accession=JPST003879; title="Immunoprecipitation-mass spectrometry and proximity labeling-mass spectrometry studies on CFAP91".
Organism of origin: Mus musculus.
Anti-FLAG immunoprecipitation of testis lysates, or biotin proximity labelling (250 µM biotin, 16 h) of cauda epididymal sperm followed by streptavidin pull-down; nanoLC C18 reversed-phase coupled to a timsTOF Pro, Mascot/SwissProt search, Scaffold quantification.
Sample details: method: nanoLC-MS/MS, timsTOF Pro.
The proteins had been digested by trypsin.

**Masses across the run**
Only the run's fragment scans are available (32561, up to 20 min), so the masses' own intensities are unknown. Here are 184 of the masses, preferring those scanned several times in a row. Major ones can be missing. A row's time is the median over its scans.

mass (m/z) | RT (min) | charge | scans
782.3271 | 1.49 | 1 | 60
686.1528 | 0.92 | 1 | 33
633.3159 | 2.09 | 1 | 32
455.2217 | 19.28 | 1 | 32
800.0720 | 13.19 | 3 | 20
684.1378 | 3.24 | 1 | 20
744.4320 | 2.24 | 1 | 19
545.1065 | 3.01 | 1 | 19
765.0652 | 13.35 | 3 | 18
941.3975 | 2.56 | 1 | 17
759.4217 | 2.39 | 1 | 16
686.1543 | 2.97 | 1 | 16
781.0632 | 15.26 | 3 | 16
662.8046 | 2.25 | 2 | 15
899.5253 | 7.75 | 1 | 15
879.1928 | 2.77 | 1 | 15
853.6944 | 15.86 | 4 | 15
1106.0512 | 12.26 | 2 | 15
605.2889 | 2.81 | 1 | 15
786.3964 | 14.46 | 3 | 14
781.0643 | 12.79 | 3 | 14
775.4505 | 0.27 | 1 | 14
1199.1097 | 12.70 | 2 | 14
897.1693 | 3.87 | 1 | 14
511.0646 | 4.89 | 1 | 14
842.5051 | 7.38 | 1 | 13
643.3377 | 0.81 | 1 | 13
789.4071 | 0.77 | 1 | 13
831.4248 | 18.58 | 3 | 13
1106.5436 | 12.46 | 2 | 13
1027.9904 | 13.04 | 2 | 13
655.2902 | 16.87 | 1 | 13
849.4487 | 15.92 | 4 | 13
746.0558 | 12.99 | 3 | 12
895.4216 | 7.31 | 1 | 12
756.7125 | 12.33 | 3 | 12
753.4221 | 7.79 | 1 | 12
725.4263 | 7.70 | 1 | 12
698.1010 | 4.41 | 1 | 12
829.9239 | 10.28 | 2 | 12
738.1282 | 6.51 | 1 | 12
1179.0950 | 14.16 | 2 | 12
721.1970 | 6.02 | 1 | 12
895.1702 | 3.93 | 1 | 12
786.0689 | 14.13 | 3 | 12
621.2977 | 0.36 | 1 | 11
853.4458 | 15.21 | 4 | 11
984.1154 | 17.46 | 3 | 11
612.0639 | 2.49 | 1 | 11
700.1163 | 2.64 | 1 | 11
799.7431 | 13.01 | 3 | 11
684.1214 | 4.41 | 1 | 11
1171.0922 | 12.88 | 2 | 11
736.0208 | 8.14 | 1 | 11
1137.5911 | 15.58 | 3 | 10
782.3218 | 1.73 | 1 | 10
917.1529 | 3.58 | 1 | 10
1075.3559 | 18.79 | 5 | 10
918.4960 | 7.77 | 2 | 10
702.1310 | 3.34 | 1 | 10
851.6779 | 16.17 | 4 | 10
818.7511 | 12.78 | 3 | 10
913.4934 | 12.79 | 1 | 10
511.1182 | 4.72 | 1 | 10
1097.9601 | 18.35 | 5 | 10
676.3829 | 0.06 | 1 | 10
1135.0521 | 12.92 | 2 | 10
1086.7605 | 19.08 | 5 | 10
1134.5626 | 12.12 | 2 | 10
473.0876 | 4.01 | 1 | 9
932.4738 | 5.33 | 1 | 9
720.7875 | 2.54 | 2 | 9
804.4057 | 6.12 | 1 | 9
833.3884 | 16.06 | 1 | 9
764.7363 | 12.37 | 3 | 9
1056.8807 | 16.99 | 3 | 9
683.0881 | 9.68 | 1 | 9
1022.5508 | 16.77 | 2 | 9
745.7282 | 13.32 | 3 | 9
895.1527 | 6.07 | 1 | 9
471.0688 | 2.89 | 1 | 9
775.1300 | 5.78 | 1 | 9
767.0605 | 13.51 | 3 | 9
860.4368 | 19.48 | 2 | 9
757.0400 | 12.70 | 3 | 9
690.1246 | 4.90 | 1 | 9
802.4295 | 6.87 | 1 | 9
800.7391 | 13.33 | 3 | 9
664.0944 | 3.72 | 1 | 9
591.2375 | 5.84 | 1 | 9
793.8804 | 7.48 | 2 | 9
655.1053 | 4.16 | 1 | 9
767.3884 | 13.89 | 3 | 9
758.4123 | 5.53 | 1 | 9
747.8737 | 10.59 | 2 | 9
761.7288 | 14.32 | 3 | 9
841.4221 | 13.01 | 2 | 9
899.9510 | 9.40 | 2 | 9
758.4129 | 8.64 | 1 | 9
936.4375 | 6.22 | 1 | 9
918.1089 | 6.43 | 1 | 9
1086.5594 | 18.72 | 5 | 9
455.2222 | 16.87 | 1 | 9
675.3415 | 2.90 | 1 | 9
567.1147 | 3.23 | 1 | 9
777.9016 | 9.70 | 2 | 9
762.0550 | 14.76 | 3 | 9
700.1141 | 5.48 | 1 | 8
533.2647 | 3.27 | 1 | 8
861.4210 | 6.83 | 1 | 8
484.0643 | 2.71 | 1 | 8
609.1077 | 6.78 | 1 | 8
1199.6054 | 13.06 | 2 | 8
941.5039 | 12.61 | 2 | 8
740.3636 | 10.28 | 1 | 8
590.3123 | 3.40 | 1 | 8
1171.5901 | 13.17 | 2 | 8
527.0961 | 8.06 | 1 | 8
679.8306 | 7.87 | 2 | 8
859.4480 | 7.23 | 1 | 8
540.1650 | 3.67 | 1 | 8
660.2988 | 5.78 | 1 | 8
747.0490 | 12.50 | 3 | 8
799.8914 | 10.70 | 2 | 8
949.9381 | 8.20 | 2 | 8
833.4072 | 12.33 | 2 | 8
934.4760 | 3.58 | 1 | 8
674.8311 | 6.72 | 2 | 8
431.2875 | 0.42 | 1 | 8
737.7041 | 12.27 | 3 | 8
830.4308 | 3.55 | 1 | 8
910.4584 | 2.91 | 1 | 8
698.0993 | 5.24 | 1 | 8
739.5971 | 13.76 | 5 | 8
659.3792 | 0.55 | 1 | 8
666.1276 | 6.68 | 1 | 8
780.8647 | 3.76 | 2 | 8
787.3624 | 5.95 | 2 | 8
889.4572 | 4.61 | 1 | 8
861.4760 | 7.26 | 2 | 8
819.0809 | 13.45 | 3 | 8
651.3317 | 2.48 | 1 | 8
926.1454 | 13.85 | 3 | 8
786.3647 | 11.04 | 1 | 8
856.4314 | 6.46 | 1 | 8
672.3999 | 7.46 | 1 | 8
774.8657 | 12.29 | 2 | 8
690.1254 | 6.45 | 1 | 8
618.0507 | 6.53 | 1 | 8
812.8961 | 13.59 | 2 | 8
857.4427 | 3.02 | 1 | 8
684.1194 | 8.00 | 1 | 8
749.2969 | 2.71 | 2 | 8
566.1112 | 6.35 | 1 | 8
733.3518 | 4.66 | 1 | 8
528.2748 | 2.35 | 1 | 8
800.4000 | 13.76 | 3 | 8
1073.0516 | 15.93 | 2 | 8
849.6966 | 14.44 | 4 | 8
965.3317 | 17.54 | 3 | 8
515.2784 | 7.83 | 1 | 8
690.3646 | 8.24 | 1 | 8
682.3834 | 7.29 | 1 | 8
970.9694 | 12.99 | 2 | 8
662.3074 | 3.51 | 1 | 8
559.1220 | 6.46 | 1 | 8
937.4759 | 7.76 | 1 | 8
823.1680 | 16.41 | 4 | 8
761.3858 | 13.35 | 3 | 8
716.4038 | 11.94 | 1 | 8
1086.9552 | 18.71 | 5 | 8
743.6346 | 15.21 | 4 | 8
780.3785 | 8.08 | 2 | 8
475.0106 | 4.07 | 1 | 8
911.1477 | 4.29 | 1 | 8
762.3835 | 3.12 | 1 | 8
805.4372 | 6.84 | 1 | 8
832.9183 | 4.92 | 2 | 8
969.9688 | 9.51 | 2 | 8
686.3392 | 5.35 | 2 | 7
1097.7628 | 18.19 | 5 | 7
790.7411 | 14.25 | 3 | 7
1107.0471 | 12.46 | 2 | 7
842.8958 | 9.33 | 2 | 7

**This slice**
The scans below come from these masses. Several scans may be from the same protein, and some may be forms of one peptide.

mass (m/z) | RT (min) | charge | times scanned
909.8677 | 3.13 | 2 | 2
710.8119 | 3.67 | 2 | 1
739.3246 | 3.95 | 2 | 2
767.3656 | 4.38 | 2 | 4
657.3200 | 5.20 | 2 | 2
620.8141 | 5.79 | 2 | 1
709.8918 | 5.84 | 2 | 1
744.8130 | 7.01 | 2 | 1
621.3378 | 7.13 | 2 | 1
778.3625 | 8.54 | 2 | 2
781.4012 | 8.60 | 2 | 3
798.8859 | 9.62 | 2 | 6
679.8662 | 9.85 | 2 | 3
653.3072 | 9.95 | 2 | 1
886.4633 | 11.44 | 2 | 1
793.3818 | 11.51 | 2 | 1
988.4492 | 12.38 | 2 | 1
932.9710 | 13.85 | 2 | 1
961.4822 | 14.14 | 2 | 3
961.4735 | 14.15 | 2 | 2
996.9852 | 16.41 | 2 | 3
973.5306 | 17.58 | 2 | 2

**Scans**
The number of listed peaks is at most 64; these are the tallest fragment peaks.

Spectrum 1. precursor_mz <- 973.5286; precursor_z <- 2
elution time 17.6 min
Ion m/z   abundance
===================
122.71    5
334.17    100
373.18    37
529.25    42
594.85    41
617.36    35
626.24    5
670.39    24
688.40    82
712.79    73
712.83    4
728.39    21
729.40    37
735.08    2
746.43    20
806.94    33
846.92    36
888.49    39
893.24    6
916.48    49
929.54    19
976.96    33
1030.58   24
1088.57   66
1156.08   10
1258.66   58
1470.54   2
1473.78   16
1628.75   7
Assignment: (cam)-LYIGLAGLATDVQTVAQR
Confidence: 30%
From: Proteasome subunit beta type-3 (Psmb3, Q9R1P1), if the peptide is right
Fragment matches: 334.17: b2 | 617.36: b5 | 670.39: b6-H2O | 688.40: b6 | 806.94: y16++ | 888.49: y17++ | 916.48: y8 | 929.54: b9 | 1030.58: b10 | 1088.57: y10 | 1258.66: y12 | 1473.78: b14

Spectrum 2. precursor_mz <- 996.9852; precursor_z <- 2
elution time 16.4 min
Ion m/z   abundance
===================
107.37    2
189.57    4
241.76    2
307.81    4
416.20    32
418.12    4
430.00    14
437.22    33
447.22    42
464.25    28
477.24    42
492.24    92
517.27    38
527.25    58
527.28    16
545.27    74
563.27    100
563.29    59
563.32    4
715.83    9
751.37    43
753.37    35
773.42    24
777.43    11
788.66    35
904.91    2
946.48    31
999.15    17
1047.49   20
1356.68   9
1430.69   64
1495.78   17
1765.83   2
Assignment: SVSAFAPIC(cam)NPVLC(cam)SWGK
Confidence: 90%
From: S-formylglutathione hydrolase (Esd, Q9R0P3)
Fragment matches: 464.25: a5 | 477.24: y4 | 492.24: b5 | 545.27: b6-H2O | 563.29: b6 | 751.37: y13++ | 773.42: b8 | 946.48: y8 | 1047.49: b10 | 1356.68: b13 | 1430.69: y12

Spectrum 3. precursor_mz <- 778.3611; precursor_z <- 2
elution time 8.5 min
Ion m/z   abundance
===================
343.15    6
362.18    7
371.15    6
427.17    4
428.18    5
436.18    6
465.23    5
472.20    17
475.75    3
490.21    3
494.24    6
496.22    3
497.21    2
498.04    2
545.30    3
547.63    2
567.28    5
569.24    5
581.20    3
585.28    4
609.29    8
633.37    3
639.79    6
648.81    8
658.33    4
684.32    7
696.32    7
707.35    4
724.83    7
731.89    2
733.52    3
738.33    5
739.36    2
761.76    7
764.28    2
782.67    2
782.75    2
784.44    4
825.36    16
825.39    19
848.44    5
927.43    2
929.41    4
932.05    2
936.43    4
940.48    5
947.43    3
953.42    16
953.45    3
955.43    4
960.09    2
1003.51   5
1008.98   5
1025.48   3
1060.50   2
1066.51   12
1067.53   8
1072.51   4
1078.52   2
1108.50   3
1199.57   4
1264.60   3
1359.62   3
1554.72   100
Assignment: TSATEIQSELSSM(ox)R
Confidence: 99%
From: Sperm acrosome membrane-associated protein 1 (Spaca1, Q9DA48)
Fragment matches: 472.20: b5-H2O | 490.21: b5 | 496.22: y4 | 545.30: y5-CH4SO | 585.28: b6-H2O | 609.29: y5 | 639.79: y11-H2O++ | 648.81: y11++ | 684.32: y12++ | 738.33: y6 | 825.39: y7 | 929.41: b9-H2O | 936.43: y8-NH3 | 947.43: b9 | 953.42: y8 | 1060.50: b10 | 1066.51: y9

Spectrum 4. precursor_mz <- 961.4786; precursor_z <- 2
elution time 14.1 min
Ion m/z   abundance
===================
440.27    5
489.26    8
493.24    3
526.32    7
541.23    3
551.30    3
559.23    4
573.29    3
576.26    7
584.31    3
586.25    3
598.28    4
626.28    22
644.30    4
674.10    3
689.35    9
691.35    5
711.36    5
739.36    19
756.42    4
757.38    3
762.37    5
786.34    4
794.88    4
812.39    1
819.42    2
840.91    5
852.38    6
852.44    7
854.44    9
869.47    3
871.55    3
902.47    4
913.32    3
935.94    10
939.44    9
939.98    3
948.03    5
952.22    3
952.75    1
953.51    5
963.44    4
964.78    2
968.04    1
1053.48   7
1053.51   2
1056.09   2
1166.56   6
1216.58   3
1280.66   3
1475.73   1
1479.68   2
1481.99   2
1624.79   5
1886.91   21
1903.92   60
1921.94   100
Assignment: QLTQD(cam)LLNSYIENEGK
Confidence: 20%
Not ruled out: (cam)-QLTQDLLNSYIENEGK (20%)
From: Heat shock 70 kDa protein 4L (Hspa4l, P48722), if the peptide is right
Fragment matches under the best match: 576.26: y5 | 626.28: b5-NH3 | 689.35: y6 | 739.36: b6-NH3 | 840.91: y14++ | 852.44: b7-NH3 | 869.47: b7 | 939.44: y8 | 1053.48: y9 | 1053.51: b9-NH3 | 1166.56: y10 | 1216.58: b10-NH3 | 1475.73: b12 | 1921.94: prec

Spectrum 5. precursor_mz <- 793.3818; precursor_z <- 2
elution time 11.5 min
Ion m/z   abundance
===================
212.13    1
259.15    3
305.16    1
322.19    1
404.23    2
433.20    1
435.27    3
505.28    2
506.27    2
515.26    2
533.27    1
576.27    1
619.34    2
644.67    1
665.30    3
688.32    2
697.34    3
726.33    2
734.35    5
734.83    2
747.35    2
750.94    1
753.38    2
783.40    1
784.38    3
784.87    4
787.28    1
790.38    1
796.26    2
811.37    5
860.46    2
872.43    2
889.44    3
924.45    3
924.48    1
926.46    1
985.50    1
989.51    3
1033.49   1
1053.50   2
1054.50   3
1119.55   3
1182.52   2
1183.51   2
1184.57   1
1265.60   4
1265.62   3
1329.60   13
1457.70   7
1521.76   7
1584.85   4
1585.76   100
Assignment: (cam)-AKFEELNM(ox)DLFR
Confidence: 85%
From: Endoplasmic reticulum chaperone BiP (Hspa5, P20029)
Fragment matches: 305.16: y2-NH3 | 322.19: y2 | 404.23: b3 | 435.27: y3 | 505.28: a4 | 515.26: b4-H2O | 533.27: b4 | 665.30: y10++ | 784.38: prec-H2O++ | 784.87: prec-NH3++ | 811.37: y6 | 860.46: y7-CH4SO | 889.44: b7 | 924.45: y7 | 1053.50: y8 | 1182.52: y9 | 1329.60: y10 | 1457.70: y11 | 1585.76: prec

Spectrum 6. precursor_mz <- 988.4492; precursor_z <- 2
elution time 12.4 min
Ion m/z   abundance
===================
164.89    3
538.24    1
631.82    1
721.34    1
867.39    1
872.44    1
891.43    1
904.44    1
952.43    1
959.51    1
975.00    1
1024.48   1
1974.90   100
Assignment: IEWLESHQ(deam)DADIEDFK
Confidence: 50%
From: Endoplasmic reticulum chaperone BiP (Hspa5, P20029), if the peptide is right
Fragment matches: 538.24: y4 | 867.39: y14++ | 952.43: y8 | 1024.48: b8

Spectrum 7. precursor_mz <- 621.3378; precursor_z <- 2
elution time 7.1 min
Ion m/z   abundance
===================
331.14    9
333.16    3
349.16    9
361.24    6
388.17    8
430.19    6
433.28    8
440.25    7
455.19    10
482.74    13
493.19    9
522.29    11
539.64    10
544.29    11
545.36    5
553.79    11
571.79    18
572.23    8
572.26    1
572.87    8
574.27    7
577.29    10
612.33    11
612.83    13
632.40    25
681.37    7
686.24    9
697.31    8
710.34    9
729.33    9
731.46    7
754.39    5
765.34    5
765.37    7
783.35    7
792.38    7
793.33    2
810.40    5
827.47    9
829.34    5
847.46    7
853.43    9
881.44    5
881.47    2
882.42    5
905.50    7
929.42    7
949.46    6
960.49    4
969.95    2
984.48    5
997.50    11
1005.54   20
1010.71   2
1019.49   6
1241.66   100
Assignment: VHNC(cam)VSLATLK
Confidence: 99%
From: Histone H1.9 (H1-9, Q9QYL0)
Fragment matches: 333.16: b3-H2O | 349.16: b6++ | 361.24: y3 | 482.74: b9-H2O++ | 493.19: b4-H2O | 545.36: y5 | 571.79: y10++ | 612.33: prec-H2O++ | 612.83: prec-NH3++ | 632.40: y6 | 697.31: b6 | 731.46: y7 | 792.38: b7-H2O | 810.40: b7 | 853.43: a8 | 881.44: b8 | 1005.54: y9 | 1241.66: prec

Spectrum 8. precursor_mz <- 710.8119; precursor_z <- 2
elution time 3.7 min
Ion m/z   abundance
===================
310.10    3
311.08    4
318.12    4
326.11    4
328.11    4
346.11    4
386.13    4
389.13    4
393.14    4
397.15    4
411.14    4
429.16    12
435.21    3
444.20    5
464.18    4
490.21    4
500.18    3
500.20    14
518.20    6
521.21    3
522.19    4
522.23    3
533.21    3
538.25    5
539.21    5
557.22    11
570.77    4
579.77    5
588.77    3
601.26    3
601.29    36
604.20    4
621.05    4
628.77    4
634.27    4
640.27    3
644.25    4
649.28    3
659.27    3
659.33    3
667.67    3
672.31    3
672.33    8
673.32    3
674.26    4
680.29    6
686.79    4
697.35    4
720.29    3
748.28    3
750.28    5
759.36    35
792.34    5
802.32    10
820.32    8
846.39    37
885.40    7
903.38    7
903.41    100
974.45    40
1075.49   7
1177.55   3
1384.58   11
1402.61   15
Assignment: DETTAGSSAPVDDR
Confidence: 99%
From: Reproductive homeobox 8 (Rhox8, Q6VSS7)
Fragment matches: 318.12: a3 | 328.11: b3-H2O | 429.16: b4-H2O | 490.21: a5 | 500.20: b5-H2O | 518.20: b5 | 538.25: y11++ | 557.22: b6-H2O | 579.77: y12-H2O++ | 588.77: y12++ | 601.29: y5 | 644.25: b7-H2O | 672.33: y6 | 759.36: y7 | 802.32: b9-H2O | 820.32: b9 | 846.39: y8 | 885.40: y9-H2O | 903.41: y9 | 974.45: y10 | 1075.49: y11

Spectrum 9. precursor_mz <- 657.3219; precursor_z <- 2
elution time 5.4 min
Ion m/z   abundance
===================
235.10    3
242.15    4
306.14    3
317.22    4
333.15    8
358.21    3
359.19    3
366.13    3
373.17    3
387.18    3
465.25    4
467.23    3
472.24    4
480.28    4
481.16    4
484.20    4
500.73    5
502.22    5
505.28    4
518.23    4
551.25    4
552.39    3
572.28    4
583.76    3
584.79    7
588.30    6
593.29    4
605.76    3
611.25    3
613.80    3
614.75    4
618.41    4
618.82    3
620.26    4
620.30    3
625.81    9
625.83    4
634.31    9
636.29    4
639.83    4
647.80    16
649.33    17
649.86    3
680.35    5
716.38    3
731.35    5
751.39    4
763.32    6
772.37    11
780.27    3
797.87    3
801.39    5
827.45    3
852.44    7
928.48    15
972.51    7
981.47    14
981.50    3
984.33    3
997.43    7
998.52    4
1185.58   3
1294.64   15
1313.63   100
Assignment: (cam)-M(ox)KETAEAYLGK
Confidence: 35%
From: Endoplasmic reticulum chaperone BiP (Hspa5, P20029), if the peptide is right
Fragment matches: 317.22: y3 | 333.15: b2 | 480.28: y4 | 680.35: y6 | 751.39: y7 | 763.32: b6 | 852.44: y8 | 981.47: y9 | 997.43: b8 | 1313.63: prec

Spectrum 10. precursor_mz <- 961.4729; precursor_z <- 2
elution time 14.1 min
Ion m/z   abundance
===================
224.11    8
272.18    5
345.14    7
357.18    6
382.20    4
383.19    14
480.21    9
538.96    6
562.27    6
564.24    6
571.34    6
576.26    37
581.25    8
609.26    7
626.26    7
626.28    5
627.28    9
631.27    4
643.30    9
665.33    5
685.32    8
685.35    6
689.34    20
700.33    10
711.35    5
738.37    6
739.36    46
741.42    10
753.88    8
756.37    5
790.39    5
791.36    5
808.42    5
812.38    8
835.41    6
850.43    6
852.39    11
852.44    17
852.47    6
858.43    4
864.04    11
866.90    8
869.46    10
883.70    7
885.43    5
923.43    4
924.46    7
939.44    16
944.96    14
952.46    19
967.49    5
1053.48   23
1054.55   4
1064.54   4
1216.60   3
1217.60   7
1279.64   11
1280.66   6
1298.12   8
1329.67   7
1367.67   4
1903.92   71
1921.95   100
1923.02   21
Assignment: (cam)-QLTQDLLNSYIENEGK
Confidence: 40%
From: Heat shock 70 kDa protein 4L (Hspa4l, P48722), if the peptide is right
Fragment matches: 345.14: internal TQD | 357.18: internal QDL | 382.20: b3-H2O | 383.19: b3-NH3 | 576.26: y5 | 626.28: b5-NH3 | 643.30: b5 | 689.34: y6 | 738.37: b6-H2O | 739.36: b6-NH3 | 756.37: b6 | 812.38: y14++ | 852.39: y7 | 852.44: b7-NH3 | 869.46: b7 | 939.44: y8 | 952.46: prec-H2O++ | 1053.48: y9 | 1216.60: b10-NH3 | 1279.64: y11 | 1329.67: b11-NH3

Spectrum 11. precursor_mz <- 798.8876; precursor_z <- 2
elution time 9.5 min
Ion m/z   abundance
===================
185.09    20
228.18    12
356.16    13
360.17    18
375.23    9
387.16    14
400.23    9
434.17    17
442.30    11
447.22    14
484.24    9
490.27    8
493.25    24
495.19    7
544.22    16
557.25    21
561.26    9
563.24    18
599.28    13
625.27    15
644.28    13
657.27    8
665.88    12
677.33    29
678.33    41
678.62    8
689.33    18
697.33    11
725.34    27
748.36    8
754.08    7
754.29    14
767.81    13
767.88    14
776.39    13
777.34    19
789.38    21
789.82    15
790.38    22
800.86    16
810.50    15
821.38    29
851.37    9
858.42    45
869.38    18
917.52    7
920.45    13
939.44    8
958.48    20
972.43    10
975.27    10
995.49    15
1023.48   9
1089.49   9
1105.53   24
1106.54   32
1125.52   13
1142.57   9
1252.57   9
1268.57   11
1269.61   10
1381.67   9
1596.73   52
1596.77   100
Assignment: (cam)-ASLYNAVTTEDVEK
Confidence: 40%
From: Phosphoserine aminotransferase (Psat1, Q99K85), if the peptide is right
Fragment matches: 375.23: y3 | 677.33: b6 | 776.39: b7 | 790.38: prec-NH3++ | 821.38: y7 | 920.45: y8 | 1105.53: y10 | 1106.54: y10 M+1 | 1381.67: y12 | 1596.77: prec

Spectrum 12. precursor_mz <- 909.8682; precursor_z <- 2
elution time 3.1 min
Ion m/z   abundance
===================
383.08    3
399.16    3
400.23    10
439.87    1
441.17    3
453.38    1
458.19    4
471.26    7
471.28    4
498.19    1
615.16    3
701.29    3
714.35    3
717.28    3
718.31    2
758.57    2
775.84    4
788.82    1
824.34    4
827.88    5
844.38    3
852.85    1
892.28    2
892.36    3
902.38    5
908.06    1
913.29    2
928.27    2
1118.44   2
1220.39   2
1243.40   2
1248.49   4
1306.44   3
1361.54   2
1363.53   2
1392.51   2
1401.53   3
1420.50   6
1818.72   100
Assignment: (cam)-GGAGSAGGEC(cam)DEDGAAPAGR
Confidence: 30%
From: Uncharacterized protein FAM241A (Fam241a, Q9CZL2), if the peptide is right
Fragment matches: 400.23: y4 | 458.19: b6 | 471.26: y5 | 701.29: b9 | 714.35: y8 | 788.82: y17++ | 824.34: y18++ | 852.85: y19++ | 1118.44: y11 | 1220.39: b13 | 1361.54: y14 | 1818.72: prec

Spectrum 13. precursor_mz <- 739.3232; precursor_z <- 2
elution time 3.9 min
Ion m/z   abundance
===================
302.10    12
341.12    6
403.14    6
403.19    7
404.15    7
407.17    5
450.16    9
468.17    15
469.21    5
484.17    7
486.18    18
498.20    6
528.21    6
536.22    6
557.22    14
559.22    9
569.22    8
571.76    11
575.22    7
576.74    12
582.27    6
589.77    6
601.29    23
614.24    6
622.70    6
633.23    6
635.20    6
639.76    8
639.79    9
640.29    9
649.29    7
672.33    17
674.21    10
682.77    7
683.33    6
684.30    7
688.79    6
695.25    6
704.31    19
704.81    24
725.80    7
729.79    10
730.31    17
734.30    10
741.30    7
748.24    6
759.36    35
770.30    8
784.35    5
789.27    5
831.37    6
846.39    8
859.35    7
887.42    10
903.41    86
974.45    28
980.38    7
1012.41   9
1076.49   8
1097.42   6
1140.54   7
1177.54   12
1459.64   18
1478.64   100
Assignment: (cam)-DETTAGSSAPVDDR
Confidence: 45%
Not ruled out: DE(cam)TTAGSSAPVDDR (15%); D(cam)ETTAGSSAPVDDR (15%)
From: Reproductive homeobox 8 (Rhox8, Q6VSS7), if the peptide is right
Fragment matches under the best match: 302.10: b2 | 403.14: b3 | 486.18: b4-H2O | 557.22: b5-H2O | 575.22: b5 | 601.29: y5 | 614.24: b6-H2O | 672.33: y6 | 730.31: prec-H2O++ | 759.36: y7 | 846.39: y8 | 859.35: b9-H2O | 903.41: y9 | 974.45: y10

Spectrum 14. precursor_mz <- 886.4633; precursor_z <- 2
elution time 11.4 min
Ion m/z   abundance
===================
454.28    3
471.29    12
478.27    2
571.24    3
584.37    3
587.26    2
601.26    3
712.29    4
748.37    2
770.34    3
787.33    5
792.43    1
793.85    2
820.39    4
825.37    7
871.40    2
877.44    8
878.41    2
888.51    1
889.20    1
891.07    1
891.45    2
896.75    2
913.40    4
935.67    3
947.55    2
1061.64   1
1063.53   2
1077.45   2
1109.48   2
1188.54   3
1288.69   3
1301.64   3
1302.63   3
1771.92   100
Assignment: THSEEQISYIIPINK
Confidence: 90%
From: Disintegrin and metalloproteinase domain-containing protein 32 (Adam32, Q8K410)
Fragment matches: 471.29: y4 | 584.37: y5 | 712.29: b6 | 825.37: b7 | 947.55: y8 | 1188.54: b10 | 1301.64: b11 | 1771.92: prec

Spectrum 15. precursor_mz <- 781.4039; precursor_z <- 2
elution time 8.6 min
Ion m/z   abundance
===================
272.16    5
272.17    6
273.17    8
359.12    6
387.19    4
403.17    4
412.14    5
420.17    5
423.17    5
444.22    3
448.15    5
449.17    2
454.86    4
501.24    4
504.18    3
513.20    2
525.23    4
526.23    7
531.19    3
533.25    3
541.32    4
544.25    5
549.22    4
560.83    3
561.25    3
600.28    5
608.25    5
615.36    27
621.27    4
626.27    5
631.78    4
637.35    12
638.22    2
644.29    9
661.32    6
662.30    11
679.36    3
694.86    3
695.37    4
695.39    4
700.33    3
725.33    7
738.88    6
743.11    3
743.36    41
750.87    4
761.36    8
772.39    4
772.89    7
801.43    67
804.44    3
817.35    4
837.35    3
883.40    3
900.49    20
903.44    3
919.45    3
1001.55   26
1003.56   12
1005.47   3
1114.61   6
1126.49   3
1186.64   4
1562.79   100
Assignment: SSDSALTVWGTGKPR
Confidence: 90%
From: GDP-L-fucose synthase (Gfus, P23591)
Fragment matches: 272.16: internal SAL | 272.17: y2 | 359.12: b4-H2O | 444.22: internal TVWG | 533.25: a6 | 561.25: b6 | 615.36: y6 | 644.29: b7-H2O | 662.30: b7 | 743.36: b8-H2O | 761.36: b8 | 772.39: prec-H2O++ | 772.89: prec-NH3++ | 801.43: y7 | 900.49: y8 | 1001.55: y9

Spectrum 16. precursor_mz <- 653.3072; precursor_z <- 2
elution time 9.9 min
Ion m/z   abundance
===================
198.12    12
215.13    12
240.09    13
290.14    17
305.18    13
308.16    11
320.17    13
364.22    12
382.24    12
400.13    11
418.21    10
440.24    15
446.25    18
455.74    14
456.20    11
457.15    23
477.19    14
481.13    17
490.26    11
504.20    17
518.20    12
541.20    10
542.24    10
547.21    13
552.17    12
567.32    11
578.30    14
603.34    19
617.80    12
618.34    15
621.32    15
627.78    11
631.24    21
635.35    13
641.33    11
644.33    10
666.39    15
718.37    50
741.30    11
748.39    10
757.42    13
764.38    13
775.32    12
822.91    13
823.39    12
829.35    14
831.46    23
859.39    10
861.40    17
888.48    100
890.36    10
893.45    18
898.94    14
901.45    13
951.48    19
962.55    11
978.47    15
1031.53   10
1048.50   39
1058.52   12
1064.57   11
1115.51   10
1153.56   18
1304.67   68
Assignment: EQC(cam)GLDLSIDR
Confidence: 99%
From: Ubiquitin carboxyl-terminal hydrolase 47 (Usp47, Q8BY87)
Fragment matches: 240.09: b2-H2O | 290.14: y2 | 400.13: b3-H2O | 457.15: b4-H2O | 490.26: y4 | 603.34: y5 | 718.37: y6 | 831.46: y7 | 888.48: y8 | 1048.50: y9

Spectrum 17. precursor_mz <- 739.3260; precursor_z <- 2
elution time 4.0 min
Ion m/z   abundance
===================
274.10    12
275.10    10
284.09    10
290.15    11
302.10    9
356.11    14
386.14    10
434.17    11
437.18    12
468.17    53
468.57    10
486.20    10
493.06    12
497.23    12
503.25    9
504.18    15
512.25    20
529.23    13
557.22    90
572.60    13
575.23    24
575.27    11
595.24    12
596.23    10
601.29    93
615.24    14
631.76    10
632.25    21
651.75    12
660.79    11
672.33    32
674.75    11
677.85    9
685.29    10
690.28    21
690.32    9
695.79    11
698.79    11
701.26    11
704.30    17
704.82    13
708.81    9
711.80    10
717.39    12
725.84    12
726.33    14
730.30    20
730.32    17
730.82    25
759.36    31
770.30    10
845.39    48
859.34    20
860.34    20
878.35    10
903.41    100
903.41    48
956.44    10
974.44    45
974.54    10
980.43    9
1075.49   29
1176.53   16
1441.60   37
Compared with scan 8, this peptide measures about 57.03 Da heavier. The peaks in common include scan 8's y5, y6, y7, y9, y10 and y11. Moved by the same mass: scan 8's b5 to 575.23.
Assignment: (cam)-DETTAGSSAPVDDR
Confidence: 50%
Not ruled out: DE(cam)TTAGSSAPVDDR (10%); D(cam)ETTAGSSAPVDDR (10%)
From: Reproductive homeobox 8 (Rhox8, Q6VSS7), if the peptide is right
Fragment matches under the best match: 274.10: a2 | 284.09: b2-H2O | 290.15: y2 | 302.10: b2 | 504.18: b4 | 557.22: b5-H2O | 575.23: b5 | 601.29: y5 | 632.25: b6 | 672.33: y6 | 701.26: b7-H2O | 730.32: prec-H2O++ | 730.82: prec-NH3++ | 759.36: y7 | 859.34: b9-H2O | 860.34: b9-H2O M+1 | 903.41: y9 | 956.44: y10-H2O | 974.44: y10 | 1075.49: y11 | 1176.53: y12

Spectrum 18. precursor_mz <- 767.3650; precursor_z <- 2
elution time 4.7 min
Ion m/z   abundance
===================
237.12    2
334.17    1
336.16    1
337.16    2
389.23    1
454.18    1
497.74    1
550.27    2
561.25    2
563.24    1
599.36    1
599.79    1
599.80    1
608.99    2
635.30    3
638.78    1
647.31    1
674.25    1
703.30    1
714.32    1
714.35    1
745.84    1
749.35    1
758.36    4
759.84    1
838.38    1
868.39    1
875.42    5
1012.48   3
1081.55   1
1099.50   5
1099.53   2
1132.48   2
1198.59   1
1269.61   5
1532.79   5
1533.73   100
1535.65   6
Assignment: TYAVSHTQEDLNR
Confidence: 99%
From: UDP-glucuronosyltransferase 1A7 (Ugt1a7, Q6ZQM8)
Fragment matches: 237.12: a2 | 336.16: b3 | 497.74: y8-H2O++ | 599.80: y10++ | 758.36: prec-H2O++ | 875.42: y7 | 1012.48: y8 | 1099.50: y9 | 1132.48: b10 | 1198.59: y10 | 1269.61: y11 | 1533.73: prec

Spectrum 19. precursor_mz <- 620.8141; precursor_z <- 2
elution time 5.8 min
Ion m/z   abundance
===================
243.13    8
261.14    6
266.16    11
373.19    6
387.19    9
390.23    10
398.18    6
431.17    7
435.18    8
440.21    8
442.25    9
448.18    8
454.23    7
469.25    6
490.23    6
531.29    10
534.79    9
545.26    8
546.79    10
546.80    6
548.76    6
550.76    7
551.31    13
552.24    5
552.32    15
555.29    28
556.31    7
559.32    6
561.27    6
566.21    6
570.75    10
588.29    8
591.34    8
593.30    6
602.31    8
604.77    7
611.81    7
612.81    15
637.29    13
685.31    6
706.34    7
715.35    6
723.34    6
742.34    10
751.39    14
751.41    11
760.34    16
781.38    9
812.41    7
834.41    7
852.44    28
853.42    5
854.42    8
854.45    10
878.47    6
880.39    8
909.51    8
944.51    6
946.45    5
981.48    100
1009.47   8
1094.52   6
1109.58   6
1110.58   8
Assignment: MKETAEAYLGK
Confidence: 99%
From: Endoplasmic reticulum chaperone BiP (Hspa5, P20029)
Fragment matches: 490.23: b4 | 546.79: y10-NH3++ | 551.31: y5 | 555.29: y10++ | 561.27: b5 | 611.81: prec-H2O++ | 751.41: y7 | 852.44: y8 | 981.48: y9 | 1094.52: b10 | 1109.58: y10 | 1110.58: y10 M+1

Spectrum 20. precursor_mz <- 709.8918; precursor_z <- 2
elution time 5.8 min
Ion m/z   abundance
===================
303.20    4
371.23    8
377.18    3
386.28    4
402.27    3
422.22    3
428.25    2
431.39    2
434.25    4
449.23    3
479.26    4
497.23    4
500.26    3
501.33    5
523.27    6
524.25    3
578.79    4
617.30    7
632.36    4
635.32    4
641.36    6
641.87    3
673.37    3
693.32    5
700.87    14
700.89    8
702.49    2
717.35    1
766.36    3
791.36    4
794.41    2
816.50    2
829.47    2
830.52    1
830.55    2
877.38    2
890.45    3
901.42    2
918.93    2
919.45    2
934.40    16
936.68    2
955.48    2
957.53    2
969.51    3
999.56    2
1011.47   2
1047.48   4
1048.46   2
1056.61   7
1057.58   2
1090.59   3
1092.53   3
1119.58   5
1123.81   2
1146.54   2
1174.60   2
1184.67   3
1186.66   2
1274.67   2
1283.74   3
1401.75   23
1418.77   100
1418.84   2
Assignment: HPQVQEAQVVGVK
Confidence: 99%
From: Medium-chain acyl-CoA ligase ACSF2, mitochondrial (Acsf2, Q8VCW8)
Fragment matches: 303.20: y3 | 402.27: y4 | 500.26: b9-H2O++ | 501.33: y5 | 578.79: b11-NH3++ | 632.36: y12-H2O++ | 641.36: y12++ | 700.89: prec-H2O++ | 829.47: y8 | 901.42: b8-NH3 | 957.53: y9 | 1056.61: y10 | 1184.67: y11 | 1418.77: prec

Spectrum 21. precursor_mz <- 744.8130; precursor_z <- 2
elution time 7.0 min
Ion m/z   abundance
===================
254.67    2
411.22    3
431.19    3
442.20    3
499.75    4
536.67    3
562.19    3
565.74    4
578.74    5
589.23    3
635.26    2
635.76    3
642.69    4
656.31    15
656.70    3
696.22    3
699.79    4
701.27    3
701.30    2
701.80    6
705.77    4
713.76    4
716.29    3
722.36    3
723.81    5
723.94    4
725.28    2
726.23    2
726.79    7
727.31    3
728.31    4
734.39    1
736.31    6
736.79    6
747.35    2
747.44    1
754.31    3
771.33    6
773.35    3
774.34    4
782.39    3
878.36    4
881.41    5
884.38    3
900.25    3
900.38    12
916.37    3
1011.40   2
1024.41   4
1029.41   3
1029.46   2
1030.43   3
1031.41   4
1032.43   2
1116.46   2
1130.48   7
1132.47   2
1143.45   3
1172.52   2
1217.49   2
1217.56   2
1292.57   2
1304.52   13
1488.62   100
Assignment: SPSSTEEDYFGNR
Confidence: 99%
From: 4930432K09Rik protein (Prr27, Q3SYJ2)
Fragment matches: 442.20: b5-H2O | 565.74: y9++ | 656.31: y5 | 701.30: y12++ | 736.31: prec-NH3++ | 754.31: y6-NH3 | 900.38: y7 | 1011.40: y8-H2O | 1029.41: y8 | 1130.48: y9 | 1143.45: b10 | 1217.49: y10 | 1304.52: y11 | 1488.62: prec

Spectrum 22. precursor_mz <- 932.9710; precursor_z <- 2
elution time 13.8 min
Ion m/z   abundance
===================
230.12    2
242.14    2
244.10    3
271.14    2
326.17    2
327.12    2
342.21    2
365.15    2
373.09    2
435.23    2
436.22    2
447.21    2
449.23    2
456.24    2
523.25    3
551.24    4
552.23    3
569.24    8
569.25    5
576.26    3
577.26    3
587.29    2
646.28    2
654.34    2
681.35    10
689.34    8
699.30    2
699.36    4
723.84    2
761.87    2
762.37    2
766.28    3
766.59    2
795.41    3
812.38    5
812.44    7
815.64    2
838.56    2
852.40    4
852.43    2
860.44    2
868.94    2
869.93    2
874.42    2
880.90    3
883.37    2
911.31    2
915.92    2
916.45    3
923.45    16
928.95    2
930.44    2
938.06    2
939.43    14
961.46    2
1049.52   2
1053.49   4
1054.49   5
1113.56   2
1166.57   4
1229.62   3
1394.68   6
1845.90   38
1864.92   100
Assignment: QLTQDLLNSYIENEGK
Confidence: 99%
From: Heat shock 70 kDa protein 4L (Hspa4l, P48722)
Fragment matches: 326.17: b3-NH3 | 447.21: y4 | 456.24: internal DLLN | 569.25: b5-NH3 | 576.26: y5 | 681.35: b6-H2O | 689.34: y6 | 699.36: b6 | 761.87: y13++ | 762.37: y13++ M+1 | 795.41: b7-NH3 | 812.38: y14++ | 812.44: b7 | 852.40: y7 | 860.44: y15-NH3++ | 868.94: y15++ | 939.43: y8 | 1053.49: y9 | 1054.49: y9 M+1 | 1166.57: y10 | 1394.68: y12 | 1864.92: prec

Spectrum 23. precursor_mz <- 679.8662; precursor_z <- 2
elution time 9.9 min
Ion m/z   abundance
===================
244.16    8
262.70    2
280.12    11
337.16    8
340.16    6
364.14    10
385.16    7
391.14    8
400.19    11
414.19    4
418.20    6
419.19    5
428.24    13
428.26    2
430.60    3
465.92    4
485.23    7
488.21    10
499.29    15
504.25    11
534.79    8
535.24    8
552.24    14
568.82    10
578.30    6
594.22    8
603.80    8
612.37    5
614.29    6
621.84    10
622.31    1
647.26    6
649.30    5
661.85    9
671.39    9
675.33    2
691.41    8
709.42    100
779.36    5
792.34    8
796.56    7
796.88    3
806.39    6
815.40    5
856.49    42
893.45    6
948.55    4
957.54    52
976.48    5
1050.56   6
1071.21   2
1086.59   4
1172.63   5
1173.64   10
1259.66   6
Assignment: VSSQTFPLAPSPK
Confidence: 99%
From: ATP synthase F(0) complex subunit 8 (Mtatp8, P03930)
Fragment matches: 244.16: y2 | 428.24: y4 | 485.23: b5-H2O | 499.29: y5 | 534.79: y10-NH3++ | 578.30: y11-NH3++ | 612.37: y6 | 691.41: y7-H2O | 709.42: y7 | 856.49: y8 | 957.54: y9 | 1172.63: y11 | 1259.66: y12

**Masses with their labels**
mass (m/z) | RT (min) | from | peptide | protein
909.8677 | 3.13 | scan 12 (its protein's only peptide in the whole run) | (cam)-GGAGSAGGEC(cam)DEDGAAPAGR (only a guess) | Fam241a, if the peptide is right (rests on one peptide)
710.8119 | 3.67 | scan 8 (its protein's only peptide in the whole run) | DETTAGSSAPVDDR | Rhox8 (rests on one peptide)
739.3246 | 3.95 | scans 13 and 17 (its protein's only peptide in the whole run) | (cam)-DETTAGSSAPVDDR (uncertain) | Rhox8, if the peptide is right (rests on one peptide)
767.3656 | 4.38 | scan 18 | TYAVSHTQEDLNR | Ugt1a7
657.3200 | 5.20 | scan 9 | (cam)-M(ox)KETAEAYLGK (only a guess) | Hspa5, if the peptide is right
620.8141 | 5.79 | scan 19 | MKETAEAYLGK | Hspa5
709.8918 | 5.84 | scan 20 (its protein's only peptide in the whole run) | HPQVQEAQVVGVK | Acsf2 (rests on one peptide)
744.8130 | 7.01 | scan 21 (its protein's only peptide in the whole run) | SPSSTEEDYFGNR | Prr27 (rests on one peptide)
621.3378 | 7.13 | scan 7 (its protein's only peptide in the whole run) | VHNC(cam)VSLATLK | H1-9 (rests on one peptide)
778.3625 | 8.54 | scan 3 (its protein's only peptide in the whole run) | TSATEIQSELSSM(ox)R | Spaca1 (rests on one peptide)
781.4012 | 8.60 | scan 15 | SSDSALTVWGTGKPR | Gfus
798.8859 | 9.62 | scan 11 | (cam)-ASLYNAVTTEDVEK (only a guess) | Psat1, if the peptide is right
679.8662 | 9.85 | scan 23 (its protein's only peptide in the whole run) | VSSQTFPLAPSPK | Mtatp8 (rests on one peptide)
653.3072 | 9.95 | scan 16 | EQC(cam)GLDLSIDR | Usp47
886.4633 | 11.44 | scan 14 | THSEEQISYIIPINK | Adam32
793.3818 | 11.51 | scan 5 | (cam)-AKFEELNM(ox)DLFR | Hspa5
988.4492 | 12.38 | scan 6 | IEWLESHQ(deam)DADIEDFK (uncertain) | Hspa5, if the peptide is right
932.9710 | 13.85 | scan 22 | QLTQDLLNSYIENEGK | Hspa4l
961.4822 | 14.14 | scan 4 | QLTQD(cam)LLNSYIENEGK (only a guess) | Hspa4l, if the peptide is right
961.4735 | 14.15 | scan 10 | (cam)-QLTQDLLNSYIENEGK (only a guess) | Hspa4l, if the peptide is right
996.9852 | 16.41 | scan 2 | SVSAFAPIC(cam)NPVLC(cam)SWGK | Esd
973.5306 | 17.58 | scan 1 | (cam)-LYIGLAGLATDVQTVAQR (only a guess) | Psmb3, if the peptide is right

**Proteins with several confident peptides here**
- Scans 5 and 19: 2 peptides of Endoplasmic reticulum chaperone BiP (Hspa5, P20029). These scans cover residues 154-164 and 326-337 of its 655 residues. Scans 6 and 9 may belong here too.